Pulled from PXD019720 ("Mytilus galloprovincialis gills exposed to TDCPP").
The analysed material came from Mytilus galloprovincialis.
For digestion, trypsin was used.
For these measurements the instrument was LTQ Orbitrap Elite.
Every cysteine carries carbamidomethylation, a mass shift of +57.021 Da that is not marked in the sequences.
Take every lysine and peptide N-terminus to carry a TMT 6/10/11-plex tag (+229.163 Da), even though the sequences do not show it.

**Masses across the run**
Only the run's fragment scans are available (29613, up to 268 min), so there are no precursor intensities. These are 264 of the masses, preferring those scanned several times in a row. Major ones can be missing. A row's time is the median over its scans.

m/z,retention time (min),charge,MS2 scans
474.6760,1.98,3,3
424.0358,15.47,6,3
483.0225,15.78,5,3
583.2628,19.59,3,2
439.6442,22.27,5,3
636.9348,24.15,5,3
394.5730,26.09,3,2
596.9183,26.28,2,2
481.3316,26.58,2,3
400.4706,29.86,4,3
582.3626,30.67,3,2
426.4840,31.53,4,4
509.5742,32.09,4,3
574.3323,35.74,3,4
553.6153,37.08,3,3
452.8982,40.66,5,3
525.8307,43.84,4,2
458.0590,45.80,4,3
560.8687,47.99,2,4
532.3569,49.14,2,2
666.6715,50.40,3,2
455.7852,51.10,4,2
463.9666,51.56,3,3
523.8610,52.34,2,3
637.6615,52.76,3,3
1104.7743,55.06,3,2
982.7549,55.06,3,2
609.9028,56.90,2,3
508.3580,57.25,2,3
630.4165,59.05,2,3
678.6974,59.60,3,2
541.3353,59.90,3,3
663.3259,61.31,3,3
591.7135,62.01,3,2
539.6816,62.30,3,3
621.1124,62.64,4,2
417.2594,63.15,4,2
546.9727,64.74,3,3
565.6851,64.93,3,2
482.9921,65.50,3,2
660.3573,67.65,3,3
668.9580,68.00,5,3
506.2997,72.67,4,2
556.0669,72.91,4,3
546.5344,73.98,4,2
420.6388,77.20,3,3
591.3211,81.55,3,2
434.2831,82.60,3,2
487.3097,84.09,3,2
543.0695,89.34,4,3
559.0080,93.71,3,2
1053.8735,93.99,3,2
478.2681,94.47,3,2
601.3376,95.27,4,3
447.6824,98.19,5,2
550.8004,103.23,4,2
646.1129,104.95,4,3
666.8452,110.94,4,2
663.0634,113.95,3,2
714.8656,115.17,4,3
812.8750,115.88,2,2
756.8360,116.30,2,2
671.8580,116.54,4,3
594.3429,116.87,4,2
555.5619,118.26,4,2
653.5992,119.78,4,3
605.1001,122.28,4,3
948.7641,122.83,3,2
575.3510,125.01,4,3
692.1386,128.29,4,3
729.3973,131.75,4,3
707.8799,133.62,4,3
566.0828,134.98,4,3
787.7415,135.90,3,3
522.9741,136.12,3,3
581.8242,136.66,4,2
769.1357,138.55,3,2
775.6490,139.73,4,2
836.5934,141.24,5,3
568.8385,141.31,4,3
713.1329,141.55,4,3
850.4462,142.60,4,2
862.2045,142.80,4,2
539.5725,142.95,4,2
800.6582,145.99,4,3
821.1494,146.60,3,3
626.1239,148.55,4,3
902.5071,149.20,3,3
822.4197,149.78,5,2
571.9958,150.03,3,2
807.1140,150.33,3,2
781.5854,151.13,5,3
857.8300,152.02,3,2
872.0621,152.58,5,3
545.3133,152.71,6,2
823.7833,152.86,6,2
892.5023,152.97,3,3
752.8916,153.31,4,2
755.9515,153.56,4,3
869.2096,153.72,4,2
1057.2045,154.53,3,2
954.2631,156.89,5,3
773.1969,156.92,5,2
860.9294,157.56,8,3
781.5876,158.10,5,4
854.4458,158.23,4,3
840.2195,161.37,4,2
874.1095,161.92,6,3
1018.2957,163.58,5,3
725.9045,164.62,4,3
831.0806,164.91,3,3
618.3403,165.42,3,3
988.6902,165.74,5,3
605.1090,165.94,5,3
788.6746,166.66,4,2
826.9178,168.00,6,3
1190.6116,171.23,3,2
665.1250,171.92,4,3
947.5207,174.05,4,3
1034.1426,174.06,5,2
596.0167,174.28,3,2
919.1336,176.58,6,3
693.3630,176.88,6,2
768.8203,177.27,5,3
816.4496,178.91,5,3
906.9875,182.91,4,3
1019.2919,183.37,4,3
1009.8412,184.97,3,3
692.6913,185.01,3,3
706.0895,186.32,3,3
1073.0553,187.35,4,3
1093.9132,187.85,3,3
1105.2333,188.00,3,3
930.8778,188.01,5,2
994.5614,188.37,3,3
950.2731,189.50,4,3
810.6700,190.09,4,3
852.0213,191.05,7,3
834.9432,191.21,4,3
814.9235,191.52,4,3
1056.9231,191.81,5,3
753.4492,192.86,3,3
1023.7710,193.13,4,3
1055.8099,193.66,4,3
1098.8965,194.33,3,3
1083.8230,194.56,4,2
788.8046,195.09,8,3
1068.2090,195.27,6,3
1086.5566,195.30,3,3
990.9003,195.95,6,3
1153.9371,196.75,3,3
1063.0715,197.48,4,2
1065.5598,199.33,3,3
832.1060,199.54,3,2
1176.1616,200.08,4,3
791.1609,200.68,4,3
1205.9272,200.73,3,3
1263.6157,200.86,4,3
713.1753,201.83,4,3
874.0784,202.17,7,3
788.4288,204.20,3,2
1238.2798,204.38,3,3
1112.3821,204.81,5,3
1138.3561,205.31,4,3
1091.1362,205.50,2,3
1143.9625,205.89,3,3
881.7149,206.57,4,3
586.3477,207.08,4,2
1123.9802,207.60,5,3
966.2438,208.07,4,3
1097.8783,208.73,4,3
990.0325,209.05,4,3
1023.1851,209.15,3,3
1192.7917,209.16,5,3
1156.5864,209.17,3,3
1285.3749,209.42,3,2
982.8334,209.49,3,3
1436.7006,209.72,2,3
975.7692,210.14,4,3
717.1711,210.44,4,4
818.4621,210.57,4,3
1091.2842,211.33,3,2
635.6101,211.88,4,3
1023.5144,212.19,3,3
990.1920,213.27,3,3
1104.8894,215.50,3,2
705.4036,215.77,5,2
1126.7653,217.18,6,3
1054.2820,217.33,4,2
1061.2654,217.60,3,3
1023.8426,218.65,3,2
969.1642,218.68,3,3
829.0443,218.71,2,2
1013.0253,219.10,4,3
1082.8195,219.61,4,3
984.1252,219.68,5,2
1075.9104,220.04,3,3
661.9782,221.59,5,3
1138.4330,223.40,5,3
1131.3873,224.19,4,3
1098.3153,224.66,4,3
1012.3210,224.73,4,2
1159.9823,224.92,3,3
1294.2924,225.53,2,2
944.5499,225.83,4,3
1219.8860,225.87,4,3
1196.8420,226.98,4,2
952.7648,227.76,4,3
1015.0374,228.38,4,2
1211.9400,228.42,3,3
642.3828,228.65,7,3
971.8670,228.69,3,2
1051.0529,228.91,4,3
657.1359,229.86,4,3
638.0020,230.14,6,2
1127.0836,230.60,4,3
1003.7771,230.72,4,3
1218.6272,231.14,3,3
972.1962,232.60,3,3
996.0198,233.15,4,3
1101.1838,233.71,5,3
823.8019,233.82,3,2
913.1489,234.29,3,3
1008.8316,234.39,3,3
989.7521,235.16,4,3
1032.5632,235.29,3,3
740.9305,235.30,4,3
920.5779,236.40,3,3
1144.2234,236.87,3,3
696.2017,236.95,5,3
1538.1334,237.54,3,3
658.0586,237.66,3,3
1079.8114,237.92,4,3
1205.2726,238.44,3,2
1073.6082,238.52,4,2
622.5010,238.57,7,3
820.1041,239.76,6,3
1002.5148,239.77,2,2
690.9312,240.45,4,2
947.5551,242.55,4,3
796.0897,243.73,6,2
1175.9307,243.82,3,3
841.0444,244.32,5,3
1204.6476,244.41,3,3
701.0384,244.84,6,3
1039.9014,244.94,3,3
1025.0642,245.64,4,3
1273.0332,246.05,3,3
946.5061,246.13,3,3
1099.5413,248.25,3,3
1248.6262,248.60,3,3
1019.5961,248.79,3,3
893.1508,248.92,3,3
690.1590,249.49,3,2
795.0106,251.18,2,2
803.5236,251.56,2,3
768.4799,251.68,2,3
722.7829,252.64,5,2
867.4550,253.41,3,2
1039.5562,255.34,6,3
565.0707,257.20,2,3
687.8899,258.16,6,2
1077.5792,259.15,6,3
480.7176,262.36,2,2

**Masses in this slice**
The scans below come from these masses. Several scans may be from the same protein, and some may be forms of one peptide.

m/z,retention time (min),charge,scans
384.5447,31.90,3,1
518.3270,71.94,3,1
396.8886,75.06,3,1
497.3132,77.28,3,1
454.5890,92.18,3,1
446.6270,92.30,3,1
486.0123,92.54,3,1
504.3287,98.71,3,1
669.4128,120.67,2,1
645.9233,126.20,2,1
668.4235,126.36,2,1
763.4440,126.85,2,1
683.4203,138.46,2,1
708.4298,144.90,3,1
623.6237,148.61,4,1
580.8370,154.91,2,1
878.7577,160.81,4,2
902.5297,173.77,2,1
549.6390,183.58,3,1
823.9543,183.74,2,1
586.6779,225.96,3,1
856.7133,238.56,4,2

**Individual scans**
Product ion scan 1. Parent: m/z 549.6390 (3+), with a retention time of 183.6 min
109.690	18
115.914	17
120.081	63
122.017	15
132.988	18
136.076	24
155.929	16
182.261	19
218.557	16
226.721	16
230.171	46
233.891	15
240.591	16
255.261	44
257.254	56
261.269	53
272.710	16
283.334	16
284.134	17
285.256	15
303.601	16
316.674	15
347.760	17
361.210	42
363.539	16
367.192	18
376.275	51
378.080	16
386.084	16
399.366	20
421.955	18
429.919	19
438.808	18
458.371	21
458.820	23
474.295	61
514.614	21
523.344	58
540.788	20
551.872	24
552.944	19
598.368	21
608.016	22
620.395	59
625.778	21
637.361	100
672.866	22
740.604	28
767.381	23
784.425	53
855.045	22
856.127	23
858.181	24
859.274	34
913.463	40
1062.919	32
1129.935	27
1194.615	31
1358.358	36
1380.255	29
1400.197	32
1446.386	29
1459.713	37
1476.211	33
Sequences that fit:
1. MIYFENPFK 0.99
Fragment annotation:
- 376.275: y1
- 523.344: y2
- 620.395: y3
- 361.210: b1
- 474.295: b2
- 637.361: b3
- 784.425: b4
- 913.463: b5
- 120.081: Imm-F
- 136.076: Imm-Y
- 230.171: intact tag

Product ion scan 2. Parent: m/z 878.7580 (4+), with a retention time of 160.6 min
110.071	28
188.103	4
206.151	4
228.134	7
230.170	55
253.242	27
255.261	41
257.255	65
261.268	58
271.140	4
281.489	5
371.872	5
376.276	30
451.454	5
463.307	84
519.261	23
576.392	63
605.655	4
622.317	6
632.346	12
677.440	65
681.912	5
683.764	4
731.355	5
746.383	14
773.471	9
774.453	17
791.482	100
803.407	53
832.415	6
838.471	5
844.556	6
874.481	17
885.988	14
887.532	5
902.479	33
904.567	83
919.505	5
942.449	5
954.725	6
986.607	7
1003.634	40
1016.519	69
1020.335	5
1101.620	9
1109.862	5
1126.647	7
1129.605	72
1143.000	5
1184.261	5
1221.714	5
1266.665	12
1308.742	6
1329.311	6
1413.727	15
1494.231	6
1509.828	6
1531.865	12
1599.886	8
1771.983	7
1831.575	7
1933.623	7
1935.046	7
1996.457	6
Sequences that fit:
1. SSDINGVNLHFKPIGPSSTVVLNTLSK 0.99
Fragment annotation:
- 376.276: y1
- 463.307: y2
- 576.392: y3
- 677.440: y4
- 791.482: y5
- 904.567: y6
- 1003.634: y7
- 519.261: b3
- 632.346: b4
- 746.383: b5
- 803.407: b6
- 902.479: b7
- 1016.519: b8
- 1129.605: b9
- 1266.665: b10
- 1413.727: b11
- 773.471: y5-H2O
- 774.453: y5-NH3
- 887.532: y6-NH3
- 986.607: y7-NH3
- 874.481: a7
- 228.134: internal-IN
- 271.140: internal-NGV
- 110.071: Imm-H
- 230.170: intact tag

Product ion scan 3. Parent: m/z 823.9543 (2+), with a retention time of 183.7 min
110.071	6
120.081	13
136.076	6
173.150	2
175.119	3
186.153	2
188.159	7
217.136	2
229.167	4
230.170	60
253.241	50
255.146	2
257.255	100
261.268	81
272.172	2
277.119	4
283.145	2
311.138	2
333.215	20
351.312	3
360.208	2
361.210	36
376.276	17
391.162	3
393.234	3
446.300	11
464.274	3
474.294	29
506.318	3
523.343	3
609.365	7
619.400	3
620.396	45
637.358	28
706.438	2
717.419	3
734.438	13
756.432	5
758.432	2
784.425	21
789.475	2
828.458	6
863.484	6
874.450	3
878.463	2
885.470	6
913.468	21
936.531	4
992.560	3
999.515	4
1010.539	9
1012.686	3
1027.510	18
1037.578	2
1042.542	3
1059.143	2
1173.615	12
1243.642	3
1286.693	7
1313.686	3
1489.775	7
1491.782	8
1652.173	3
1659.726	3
The same neutral mass as scan 1, in a different charge state and at about the same time. Recurring here: that scan's b1, b2, b3, b4, b5, y1, y2 and y3.
Sequences that fit:
1. MIYFENPFK 0.99
Fragment annotation:
- 376.276: y1
- 523.343: y2
- 620.396: y3
- 734.438: y4
- 863.484: y5
- 1173.615: y7
- 1286.693: y8
- 361.210: b1
- 474.294: b2
- 637.358: b3
- 784.425: b4
- 913.468: b5
- 1027.510: b6
- 506.318: y2-NH3
- 717.419: y4-NH3
- 333.215: a1
- 446.300: a2
- 609.365: a3
- 756.432: a4
- 885.470: a5
- 999.515: a6
- 277.119: internal-FE
- 283.145: internal-YF-CO
- 311.138: internal-YF
- 391.162: internal-FEN
- 120.081: Imm-F
- 136.076: Imm-Y
- 230.170: intact tag

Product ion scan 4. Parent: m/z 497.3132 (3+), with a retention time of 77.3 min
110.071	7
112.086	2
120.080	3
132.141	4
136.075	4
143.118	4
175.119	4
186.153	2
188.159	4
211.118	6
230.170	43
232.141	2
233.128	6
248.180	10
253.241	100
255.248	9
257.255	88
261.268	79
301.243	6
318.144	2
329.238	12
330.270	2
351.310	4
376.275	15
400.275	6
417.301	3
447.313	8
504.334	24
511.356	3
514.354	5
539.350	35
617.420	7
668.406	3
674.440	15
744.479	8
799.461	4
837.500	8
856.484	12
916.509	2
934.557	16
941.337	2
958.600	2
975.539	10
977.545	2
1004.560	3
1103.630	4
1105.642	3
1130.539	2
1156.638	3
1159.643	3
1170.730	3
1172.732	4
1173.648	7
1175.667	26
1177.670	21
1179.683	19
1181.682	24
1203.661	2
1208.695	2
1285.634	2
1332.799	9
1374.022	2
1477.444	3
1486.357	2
Sequences that fit:
1. VARPYGLGAK 0.99
Fragment annotation:
- 376.275: y1
- 447.313: y2
- 504.334: y3
- 617.420: y4
- 674.440: y5
- 837.500: y6
- 934.557: y7
- 329.238: b1
- 400.275: b2
- 539.350: b3-NH3
- 799.461: b5-NH3
- 856.484: b6-NH3
- 301.243: a1
- 318.144: internal-PYG
- 112.086: Imm-R-NH3
- 136.075: Imm-Y
- 230.170: intact tag

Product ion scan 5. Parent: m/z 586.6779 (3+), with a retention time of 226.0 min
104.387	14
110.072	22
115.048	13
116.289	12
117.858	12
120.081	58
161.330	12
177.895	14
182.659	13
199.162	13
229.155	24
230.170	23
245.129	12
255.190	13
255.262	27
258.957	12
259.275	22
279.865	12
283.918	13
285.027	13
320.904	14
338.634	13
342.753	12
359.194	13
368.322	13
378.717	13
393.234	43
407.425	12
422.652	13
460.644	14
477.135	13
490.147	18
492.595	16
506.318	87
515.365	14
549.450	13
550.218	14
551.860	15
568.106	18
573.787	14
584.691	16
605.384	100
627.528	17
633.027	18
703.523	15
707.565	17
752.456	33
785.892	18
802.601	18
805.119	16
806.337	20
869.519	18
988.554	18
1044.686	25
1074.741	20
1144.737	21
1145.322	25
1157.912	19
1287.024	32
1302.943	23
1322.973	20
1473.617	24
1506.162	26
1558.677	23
Sequences that fit:
1. YIVFPPFVSIHPL 0.90
Fragment annotation:
- 229.155: y2
- 393.234: b1
- 506.318: b2
- 605.384: b3
- 752.456: b4
- 988.554: y9-H2O
- 110.072: Imm-H
- 120.081: Imm-F
- 230.170: intact tag

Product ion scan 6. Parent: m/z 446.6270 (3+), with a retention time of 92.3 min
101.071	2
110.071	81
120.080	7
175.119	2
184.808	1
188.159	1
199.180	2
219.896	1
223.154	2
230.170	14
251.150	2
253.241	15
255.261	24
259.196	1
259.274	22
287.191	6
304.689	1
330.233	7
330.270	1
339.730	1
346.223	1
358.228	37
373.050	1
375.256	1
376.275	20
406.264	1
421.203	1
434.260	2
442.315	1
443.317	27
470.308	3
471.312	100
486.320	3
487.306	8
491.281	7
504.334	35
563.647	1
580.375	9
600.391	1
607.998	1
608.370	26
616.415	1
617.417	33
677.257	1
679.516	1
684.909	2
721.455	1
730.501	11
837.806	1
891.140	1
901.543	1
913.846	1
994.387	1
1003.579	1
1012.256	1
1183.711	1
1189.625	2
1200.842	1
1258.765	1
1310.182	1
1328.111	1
Sequences that fit:
1. GAIHLLQK 0.99
Fragment annotation:
- 376.275: y1
- 504.334: y2
- 617.417: y3
- 730.501: y4
- 287.191: b1
- 358.228: b2
- 471.312: b3
- 608.370: b4
- 304.689: b4++
- 721.455: b5
- 486.320: y2-H2O
- 487.306: y2-NH3
- 600.391: y3-NH3
- 259.196: a1
- 330.233: a2
- 443.317: a3
- 580.375: a4
- 223.154: internal-IH-CO
- 251.150: internal-IH
- 101.071: Imm-Q
- 110.071: Imm-H
- 230.170: intact tag

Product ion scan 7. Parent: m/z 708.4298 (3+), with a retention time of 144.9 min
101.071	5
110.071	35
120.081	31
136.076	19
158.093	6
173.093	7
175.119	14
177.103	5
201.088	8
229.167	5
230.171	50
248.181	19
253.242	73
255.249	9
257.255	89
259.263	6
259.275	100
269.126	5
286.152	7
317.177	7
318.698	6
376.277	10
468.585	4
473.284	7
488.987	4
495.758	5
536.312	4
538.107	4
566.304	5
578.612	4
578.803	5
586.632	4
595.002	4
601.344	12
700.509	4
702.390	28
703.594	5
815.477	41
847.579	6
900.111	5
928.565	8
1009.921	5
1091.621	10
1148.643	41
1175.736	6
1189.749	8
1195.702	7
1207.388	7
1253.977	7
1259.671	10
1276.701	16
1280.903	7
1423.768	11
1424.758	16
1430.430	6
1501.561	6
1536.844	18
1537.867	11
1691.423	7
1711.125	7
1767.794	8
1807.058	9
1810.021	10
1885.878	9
Sequences that fit:
1. KLFQGYLLTQAVQR 0.99
Fragment annotation:
- 175.119: y1
- 473.284: y4
- 601.344: y5
- 702.390: y6
- 815.477: y7
- 928.565: y8
- 1091.621: y9
- 1148.643: y10
- 1276.701: y11
- 1423.768: y12
- 1536.844: y13
- 700.509: b2
- 847.579: b3
- 158.093: y1-NH3
- 286.152: y2-NH3
- 1259.671: y11-NH3
- 101.071: Imm-Q
- 120.081: Imm-F
- 136.076: Imm-Y
- 230.171: intact tag

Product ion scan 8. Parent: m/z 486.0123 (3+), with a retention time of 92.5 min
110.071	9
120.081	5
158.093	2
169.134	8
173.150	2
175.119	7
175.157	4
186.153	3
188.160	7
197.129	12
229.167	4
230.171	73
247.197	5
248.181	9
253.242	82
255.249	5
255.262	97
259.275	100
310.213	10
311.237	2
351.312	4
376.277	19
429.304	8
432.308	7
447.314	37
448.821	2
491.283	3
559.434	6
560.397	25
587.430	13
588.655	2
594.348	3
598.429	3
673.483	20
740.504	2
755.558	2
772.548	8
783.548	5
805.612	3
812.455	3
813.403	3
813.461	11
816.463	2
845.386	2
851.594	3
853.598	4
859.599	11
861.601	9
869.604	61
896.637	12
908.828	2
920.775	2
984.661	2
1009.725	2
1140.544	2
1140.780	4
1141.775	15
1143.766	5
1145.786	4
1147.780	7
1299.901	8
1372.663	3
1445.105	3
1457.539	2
Sequences that fit:
1. KPVLIAK 0.99
Fragment annotation:
- 376.277: y1
- 447.314: y2
- 560.397: y3
- 673.483: y4
- 772.548: y5
- 869.604: y6
- 587.430: b1
- 783.548: b3
- 896.637: b4
- 448.821: b4++
- 1009.725: b5
- 429.304: y2-H2O
- 559.434: a1
- 755.558: a3
- 310.213: internal-PVL
- 230.171: intact tag

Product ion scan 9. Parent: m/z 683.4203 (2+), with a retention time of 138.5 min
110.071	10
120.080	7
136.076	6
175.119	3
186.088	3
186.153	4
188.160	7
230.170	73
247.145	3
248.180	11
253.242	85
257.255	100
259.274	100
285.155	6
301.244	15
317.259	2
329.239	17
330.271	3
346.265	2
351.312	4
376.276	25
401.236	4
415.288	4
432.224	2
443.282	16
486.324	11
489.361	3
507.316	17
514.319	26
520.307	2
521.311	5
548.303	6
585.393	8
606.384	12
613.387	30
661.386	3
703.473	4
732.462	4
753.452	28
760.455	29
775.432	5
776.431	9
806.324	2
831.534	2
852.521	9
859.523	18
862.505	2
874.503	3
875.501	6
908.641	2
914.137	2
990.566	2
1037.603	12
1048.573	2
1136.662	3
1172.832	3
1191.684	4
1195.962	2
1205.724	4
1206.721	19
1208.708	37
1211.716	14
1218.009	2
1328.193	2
Sequences that fit:
1. VNAVFVMK 0.99
Fragment annotation:
- 376.276: y1
- 507.316: y2
- 606.384: y3
- 753.452: y4
- 852.521: y5
- 1037.603: y7
- 329.239: b1
- 443.282: b2
- 514.319: b3
- 613.387: b4
- 760.455: b5
- 859.523: b6
- 990.566: b7
- 301.244: a1
- 415.288: a2
- 486.324: a3
- 585.393: a4
- 732.462: a5
- 831.534: a6
- 285.155: internal-NAV
- 432.224: internal-NAVF
- 120.080: Imm-F
- 230.170: intact tag
Probably co-isolated: GNFINVLK (2+), giving b2 401.236, y2 489.361, b3 548.303, b4 661.386, b5 775.432, b6 874.503

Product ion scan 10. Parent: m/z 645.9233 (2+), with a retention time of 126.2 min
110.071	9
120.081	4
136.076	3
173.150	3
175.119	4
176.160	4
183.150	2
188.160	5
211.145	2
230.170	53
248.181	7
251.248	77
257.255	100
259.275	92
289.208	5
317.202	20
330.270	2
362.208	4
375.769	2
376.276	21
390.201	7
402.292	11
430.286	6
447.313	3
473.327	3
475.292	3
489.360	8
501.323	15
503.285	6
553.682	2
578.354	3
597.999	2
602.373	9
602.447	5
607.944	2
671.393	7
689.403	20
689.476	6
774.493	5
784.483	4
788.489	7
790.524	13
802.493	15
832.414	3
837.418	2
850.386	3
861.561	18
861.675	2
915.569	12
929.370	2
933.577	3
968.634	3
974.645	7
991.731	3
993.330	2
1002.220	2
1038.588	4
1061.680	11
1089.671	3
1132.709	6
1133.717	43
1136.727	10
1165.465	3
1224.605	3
Sequences that fit:
1. SIATSLLK 0.99
Fragment annotation:
- 376.276: y1
- 489.360: y2
- 602.447: y3
- 689.476: y4
- 790.524: y5
- 861.561: y6
- 974.645: y7
- 317.202: b1
- 430.286: b2
- 501.323: b3
- 602.373: b4
- 689.403: b5
- 802.493: b6
- 915.569: b7
- 671.393: b5-H2O
- 784.483: b6-H2O
- 289.208: a1
- 402.292: a2
- 473.327: a3
- 774.493: a6
- 230.170: intact tag

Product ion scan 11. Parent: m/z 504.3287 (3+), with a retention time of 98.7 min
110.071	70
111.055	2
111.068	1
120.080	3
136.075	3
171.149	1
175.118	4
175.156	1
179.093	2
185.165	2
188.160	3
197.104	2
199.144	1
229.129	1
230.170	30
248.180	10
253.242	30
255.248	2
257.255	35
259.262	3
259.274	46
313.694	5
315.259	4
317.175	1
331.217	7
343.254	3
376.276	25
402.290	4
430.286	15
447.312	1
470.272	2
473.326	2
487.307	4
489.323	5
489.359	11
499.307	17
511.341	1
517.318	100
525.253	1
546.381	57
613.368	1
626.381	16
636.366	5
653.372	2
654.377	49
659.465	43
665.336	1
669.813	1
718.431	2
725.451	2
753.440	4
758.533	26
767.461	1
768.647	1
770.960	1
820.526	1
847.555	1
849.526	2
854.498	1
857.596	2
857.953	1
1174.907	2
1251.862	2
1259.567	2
Sequences that fit:
1. TVSHVVIGLK 0.99
Fragment annotation:
- 376.276: y1
- 489.359: y2
- 546.381: y3
- 659.465: y4
- 758.533: y5
- 857.596: y6
- 331.217: b1
- 430.286: b2
- 517.318: b3
- 654.377: b4
- 753.440: b5
- 499.307: b3-H2O
- 636.366: b4-H2O
- 402.290: a2
- 489.323: a3
- 626.381: a4
- 725.451: a5
- 171.149: internal-VV-CO
- 199.144: internal-VV
- 110.071: Imm-H
- 230.170: intact tag

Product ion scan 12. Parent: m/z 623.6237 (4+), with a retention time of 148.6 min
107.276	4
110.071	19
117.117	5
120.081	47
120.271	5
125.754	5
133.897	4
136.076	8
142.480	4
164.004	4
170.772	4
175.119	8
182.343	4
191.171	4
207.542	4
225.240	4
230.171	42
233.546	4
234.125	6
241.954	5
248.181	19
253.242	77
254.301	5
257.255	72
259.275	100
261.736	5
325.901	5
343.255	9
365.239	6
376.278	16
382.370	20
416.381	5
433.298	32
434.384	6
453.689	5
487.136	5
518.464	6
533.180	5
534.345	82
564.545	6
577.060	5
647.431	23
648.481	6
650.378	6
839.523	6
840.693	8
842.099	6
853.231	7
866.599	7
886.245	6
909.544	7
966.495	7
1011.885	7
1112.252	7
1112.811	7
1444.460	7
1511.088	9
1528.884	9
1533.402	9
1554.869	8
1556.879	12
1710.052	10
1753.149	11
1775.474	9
Sequences that fit: none found

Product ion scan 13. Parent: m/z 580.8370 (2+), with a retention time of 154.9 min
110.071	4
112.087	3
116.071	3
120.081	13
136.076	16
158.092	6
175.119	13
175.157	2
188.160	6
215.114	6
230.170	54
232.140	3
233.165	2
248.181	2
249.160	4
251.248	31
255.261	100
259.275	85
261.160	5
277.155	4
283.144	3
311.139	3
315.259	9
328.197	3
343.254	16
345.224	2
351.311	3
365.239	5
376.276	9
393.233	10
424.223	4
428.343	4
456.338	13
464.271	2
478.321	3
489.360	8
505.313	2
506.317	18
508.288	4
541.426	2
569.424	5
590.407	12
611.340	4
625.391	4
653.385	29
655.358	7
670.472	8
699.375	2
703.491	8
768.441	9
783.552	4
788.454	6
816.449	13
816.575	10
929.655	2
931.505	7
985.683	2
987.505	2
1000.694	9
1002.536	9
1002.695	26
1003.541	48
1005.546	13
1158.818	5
Sequences that fit:
1. YLFYLGR 0.99
Fragment annotation:
- 175.119: y1
- 232.140: y2
- 345.224: y3
- 508.288: y4
- 655.358: y5
- 768.441: y6
- 393.233: b1
- 506.317: b2
- 653.385: b3
- 816.449: b4
- 158.092: y1-NH3
- 215.114: y2-NH3
- 328.197: y3-NH3
- 365.239: a1
- 478.321: a2
- 625.391: a3
- 788.454: a4
- 424.223: internal-LFY
- 112.087: Imm-R-NH3
- 120.081: Imm-F
- 136.076: Imm-Y
- 230.170: intact tag

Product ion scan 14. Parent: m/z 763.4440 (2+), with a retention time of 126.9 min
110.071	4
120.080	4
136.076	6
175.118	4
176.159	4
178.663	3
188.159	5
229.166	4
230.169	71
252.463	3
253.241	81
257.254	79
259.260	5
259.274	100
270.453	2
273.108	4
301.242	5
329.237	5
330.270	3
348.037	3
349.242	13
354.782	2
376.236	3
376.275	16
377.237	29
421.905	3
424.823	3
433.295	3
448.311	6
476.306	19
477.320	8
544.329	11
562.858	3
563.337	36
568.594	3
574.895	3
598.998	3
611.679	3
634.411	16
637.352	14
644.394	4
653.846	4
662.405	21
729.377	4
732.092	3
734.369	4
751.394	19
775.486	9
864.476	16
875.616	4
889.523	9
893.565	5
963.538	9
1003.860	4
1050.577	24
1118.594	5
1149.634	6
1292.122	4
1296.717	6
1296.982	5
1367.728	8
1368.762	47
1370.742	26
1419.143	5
Sequences that fit:
1. FVSVINCTK 0.99
Fragment annotation:
- 376.275: y1
- 477.320: y2
- 637.352: y3
- 751.394: y4
- 864.476: y5
- 963.538: y6
- 1050.577: y7
- 1149.634: y8
- 377.237: b1
- 476.306: b2
- 563.337: b3
- 662.405: b4
- 775.486: b5
- 889.523: b6
- 734.369: y4-NH3
- 644.394: b4-H2O
- 349.242: a1
- 448.311: a2
- 634.411: a4
- 120.080: Imm-F
- 230.169: intact tag

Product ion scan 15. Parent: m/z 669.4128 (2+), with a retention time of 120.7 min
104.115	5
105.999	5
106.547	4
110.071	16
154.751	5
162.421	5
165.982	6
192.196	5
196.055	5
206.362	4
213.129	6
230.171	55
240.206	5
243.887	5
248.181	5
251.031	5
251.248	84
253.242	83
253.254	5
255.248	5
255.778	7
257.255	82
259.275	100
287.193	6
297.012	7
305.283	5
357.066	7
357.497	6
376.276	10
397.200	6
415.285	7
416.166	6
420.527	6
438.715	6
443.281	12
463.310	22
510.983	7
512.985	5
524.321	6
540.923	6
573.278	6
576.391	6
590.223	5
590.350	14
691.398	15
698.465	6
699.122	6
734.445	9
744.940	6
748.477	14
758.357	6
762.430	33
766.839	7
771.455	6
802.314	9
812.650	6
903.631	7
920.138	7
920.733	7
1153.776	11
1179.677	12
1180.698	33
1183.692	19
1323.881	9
Sequences that fit:
1. GGVFTAISK 0.95
Fragment annotation:
- 376.276: y1
- 463.310: y2
- 576.391: y3
- 748.477: y5
- 287.193: b1
- 443.281: b3
- 590.350: b4
- 691.398: b5
- 762.430: b6
- 415.285: a3
- 734.445: a6
- 230.171: intact tag

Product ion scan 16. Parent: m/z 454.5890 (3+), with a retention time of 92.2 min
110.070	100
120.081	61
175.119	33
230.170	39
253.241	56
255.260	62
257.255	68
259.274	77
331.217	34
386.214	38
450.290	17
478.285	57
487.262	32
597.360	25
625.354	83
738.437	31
Sequences that fit:
1. TFFIHTPNR 0.99
Fragment annotation:
- 175.119: y1
- 386.214: y3
- 487.262: y4
- 331.217: b1
- 478.285: b2
- 625.354: b3
- 738.437: b4
- 450.290: a2
- 597.360: a3
- 110.070: Imm-H
- 120.081: Imm-F
- 230.170: intact tag

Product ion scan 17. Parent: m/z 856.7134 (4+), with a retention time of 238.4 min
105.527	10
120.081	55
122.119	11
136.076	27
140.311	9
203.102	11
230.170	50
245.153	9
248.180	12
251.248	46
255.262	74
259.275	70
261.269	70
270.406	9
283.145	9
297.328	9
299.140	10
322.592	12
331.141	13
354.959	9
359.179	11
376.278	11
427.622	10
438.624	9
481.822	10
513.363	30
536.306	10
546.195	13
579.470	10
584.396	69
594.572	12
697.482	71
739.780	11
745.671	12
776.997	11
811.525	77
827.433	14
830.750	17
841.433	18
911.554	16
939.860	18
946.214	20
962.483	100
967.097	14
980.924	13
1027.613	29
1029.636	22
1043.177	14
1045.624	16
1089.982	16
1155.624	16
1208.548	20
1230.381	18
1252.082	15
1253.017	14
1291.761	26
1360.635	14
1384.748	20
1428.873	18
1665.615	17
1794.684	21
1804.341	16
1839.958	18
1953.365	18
Sequences that fit:
1. LGLALNFSVFYYEIMNKPEEACK 0.90
Fragment annotation:
- 376.278: y1
- 536.306: y2
- 962.483: y6
- 513.363: b3
- 584.396: b4
- 697.482: b5
- 811.525: b6
- 1045.624: b8
- 1291.761: b10
- 1027.613: b8-H2O
- 120.081: Imm-F
- 136.076: Imm-Y
- 230.170: intact tag

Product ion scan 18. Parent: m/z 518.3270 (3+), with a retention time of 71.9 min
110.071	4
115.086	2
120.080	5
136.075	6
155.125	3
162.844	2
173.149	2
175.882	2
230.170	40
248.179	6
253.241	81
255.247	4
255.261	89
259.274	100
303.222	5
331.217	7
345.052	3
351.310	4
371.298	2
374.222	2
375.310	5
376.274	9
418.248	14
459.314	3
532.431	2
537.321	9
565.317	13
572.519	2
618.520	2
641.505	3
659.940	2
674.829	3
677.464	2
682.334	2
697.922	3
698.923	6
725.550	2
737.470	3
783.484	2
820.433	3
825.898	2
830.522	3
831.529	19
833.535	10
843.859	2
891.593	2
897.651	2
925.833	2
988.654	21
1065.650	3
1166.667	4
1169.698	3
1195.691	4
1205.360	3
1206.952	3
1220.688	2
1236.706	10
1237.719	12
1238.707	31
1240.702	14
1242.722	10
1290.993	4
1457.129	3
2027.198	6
Sequences that fit:
1. TSFPGTKK 0.90
Fragment annotation:
- 376.274: y1
- 891.593: y4
- 988.654: y5
- 331.217: b1
- 418.248: b2
- 565.317: b3
- 820.433: b6
- 303.222: a1
- 537.321: a3
- 120.080: Imm-F
- 230.170: intact tag

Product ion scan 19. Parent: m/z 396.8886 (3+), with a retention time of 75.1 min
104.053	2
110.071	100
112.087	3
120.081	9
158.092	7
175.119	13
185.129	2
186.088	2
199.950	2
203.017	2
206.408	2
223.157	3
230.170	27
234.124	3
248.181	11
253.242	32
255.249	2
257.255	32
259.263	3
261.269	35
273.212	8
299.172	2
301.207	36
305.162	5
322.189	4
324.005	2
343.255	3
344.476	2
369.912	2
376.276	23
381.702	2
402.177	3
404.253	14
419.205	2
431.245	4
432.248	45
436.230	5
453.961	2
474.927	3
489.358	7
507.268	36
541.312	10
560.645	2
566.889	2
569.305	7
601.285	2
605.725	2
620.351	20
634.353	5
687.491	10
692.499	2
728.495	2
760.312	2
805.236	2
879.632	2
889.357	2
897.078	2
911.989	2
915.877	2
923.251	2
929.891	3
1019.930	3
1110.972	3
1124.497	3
Sequences that fit:
1. AMHLANFR 0.99
Fragment annotation:
- 175.119: y1
- 322.189: y2
- 436.230: y3
- 507.268: y4
- 620.351: y5
- 301.207: b1
- 432.248: b2
- 569.305: b3
- 158.092: y1-NH3
- 305.162: y2-NH3
- 419.205: y3-NH3
- 273.212: a1
- 404.253: a2
- 541.312: a3
- 185.129: internal-LA
- 186.088: internal-AN
- 299.172: internal-LAN
- 104.053: Imm-M
- 110.071: Imm-H
- 112.087: Imm-R-NH3
- 120.081: Imm-F
- 230.170: intact tag

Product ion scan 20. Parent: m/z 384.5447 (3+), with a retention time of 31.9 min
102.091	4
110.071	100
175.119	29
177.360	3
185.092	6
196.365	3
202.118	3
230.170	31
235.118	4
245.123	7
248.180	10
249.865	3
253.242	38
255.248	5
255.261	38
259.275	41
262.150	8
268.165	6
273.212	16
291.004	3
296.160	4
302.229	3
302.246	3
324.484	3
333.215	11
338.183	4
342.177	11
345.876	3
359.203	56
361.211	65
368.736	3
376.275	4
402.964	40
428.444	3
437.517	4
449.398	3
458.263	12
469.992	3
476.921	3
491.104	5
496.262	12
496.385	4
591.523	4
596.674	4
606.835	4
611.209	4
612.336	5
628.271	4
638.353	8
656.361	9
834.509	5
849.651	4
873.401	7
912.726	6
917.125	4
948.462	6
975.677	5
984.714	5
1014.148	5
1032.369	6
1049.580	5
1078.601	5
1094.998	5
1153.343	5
Sequences that fit:
1. MPPTHPSR 0.99
Fragment annotation:
- 175.119: y1
- 262.150: y2
- 359.203: y3
- 496.262: y4
- 361.211: b1
- 458.263: b2
- 656.361: b4
- 245.123: y2-NH3
- 342.177: y3-NH3
- 638.353: b4-H2O
- 333.215: a1
- 185.092: internal-PS
- 235.118: internal-HP
- 296.160: internal-PPT
- 110.071: Imm-H
- 230.170: intact tag

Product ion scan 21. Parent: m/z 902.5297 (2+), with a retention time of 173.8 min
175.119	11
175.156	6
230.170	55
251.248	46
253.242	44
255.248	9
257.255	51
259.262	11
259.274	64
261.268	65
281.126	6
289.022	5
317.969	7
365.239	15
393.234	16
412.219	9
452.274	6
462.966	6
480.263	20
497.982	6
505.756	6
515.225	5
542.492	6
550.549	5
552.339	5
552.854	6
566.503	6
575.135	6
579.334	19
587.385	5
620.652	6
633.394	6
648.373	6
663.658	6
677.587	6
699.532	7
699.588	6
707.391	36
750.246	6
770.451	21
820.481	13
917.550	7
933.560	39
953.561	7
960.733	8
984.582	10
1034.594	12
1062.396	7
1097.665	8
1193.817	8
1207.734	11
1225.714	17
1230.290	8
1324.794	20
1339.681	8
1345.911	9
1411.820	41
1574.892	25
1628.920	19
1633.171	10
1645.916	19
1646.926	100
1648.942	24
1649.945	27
Sequences that fit:
1. YSVQLLTPSNLLAR 0.99
Fragment annotation:
- 175.119: y1
- 770.451: y7
- 984.582: y9
- 1097.665: y10
- 1225.714: y11
- 1324.794: y12
- 1411.820: y13
- 393.234: b1
- 480.263: b2
- 579.334: b3
- 707.391: b4
- 820.481: b5
- 933.560: b6
- 365.239: a1
- 452.274: a2
- 412.219: internal-PSNL
- 230.170: intact tag

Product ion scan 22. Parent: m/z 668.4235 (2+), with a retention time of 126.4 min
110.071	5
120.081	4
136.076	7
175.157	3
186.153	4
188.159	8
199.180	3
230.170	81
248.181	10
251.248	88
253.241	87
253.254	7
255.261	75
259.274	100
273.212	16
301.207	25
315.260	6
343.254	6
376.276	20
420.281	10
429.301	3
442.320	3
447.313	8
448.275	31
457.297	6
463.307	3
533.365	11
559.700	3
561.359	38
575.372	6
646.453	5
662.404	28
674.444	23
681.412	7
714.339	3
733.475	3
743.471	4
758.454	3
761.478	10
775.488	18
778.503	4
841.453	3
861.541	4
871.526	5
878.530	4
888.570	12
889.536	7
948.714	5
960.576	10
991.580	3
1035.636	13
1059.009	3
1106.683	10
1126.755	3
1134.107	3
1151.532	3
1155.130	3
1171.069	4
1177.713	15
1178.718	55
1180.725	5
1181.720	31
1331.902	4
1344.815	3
Sequences that fit:
1. AFLLSQAK 0.99
Fragment annotation:
- 376.276: y1
- 447.313: y2
- 575.372: y3
- 662.404: y4
- 775.488: y5
- 888.570: y6
- 1035.636: y7
- 301.207: b1
- 448.275: b2
- 561.359: b3
- 674.444: b4
- 761.478: b5
- 889.536: b6
- 960.576: b7
- 429.301: y2-H2O
- 758.454: y5-NH3
- 743.471: b5-H2O
- 871.526: b6-H2O
- 273.212: a1
- 420.281: a2
- 533.365: a3
- 646.453: a4
- 861.541: a6
- 120.081: Imm-F
- 230.170: intact tag

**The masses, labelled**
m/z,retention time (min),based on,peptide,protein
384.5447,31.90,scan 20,MPPTHPSR,a variant or close relative of 14-3-3 protein gamma/eta (A0A8B6CDR3)
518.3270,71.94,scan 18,TSFPGTKK,Elongation factor 1-beta (A0A8B6H785)
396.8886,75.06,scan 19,AMHLANFR,EF-hand domain-containing protein (A0A8B6CRE6)
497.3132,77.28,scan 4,VARPYGLGAK,ATP synthase subunit gamma (A0A8B6GU32)
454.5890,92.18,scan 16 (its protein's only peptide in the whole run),TFFIHTPNR,3-phosphoinositide-dependent protein kinase 1 (A0A8B6HLU0) (rests on one peptide)
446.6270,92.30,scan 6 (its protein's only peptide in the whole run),GAIHLLQK,"Superoxide dismutase, Cu-Zn family (A0A8B6H5V4) (rests on one peptide)"
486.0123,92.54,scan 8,KPVLIAK,a variant or close relative of Elongation factor 1-beta (A0A8B6H785)
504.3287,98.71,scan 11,TVSHVVIGLK,RuvB-like helicase (A0A8B6CPS6)
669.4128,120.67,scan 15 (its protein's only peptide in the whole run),GGVFTAISK,Chromodomain-helicase-DNA-binding protein 1-like (A0A8B6FMR8) (rests on one peptide)
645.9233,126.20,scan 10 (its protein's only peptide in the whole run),SIATSLLK,15-hydroxyprostaglandin dehydrogenase [NAD(+)] (A0A8B6H3X7) (rests on one peptide)
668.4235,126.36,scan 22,AFLLSQAK,Sperm-associated antigen 17 (A0A8B6EU46)
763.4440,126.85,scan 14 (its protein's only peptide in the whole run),FVSVINCTK,protein-tyrosine-phosphatase (A0A8B6H169) (rests on one peptide)
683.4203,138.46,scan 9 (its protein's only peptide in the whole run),VNAVFVMK,DNA endonuclease RBBP8 (A0A8B6EYW9) (rests on one peptide)
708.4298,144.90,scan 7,KLFQGYLLTQAVQR,26S proteasome regulatory subunit RPN3 (A0A8B6GHX0)
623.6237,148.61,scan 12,unknown,-
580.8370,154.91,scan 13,YLFYLGR,26S proteasome regulatory subunit RPN3 (A0A8B6GHX0)
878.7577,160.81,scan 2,SSDINGVNLHFKPIGPSSTVVLNTLSK,Galectin (A0A8B6G7F6)
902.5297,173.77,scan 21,YSVQLLTPSNLLAR,RuvB-like helicase (A0A8B6CPS6)
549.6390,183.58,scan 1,MIYFENPFK,Galectin (A0A8B6G7F6)
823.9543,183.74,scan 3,MIYFENPFK,Galectin (A0A8B6G7F6)
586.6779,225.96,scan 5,YIVFPPFVSIHPL,Galectin (A0A8B6G7F6)
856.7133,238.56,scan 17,LGLALNFSVFYYEIMNKPEEACK,a variant or close relative of 14-3-3 protein gamma/eta (A0A8B6CDR3)

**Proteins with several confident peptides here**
- Scans 1, 2, 3 and 5: 3 peptides of Galectin (MGAL_10B009328, A0A8B6G7F6). These scans cover residues 67-93, 109-117 and 152-164 of its 164 residues.
- Scans 7 and 13: 2 peptides of 26S proteasome regulatory subunit RPN3 (MGAL_10B088474, A0A8B6GHX0). These scans cover residues 109-122 and 294-300 of its 540 residues.
- Scans 8 and 18: 2 peptides of Elongation factor 1-beta (MGAL_10B089654, A0A8B6H785) or of its close relatives.
- Scans 11 and 21: 2 peptides of RuvB-like helicase (MGAL_10B093938, A0A8B6CPS6). These scans cover residues 153-162 and 405-418 of its 456 residues.
- Scans 17 and 20: 2 peptides of 14-3-3 protein gamma/eta (MGAL_10B084759, A0A8B6CDR3) or of its close relatives.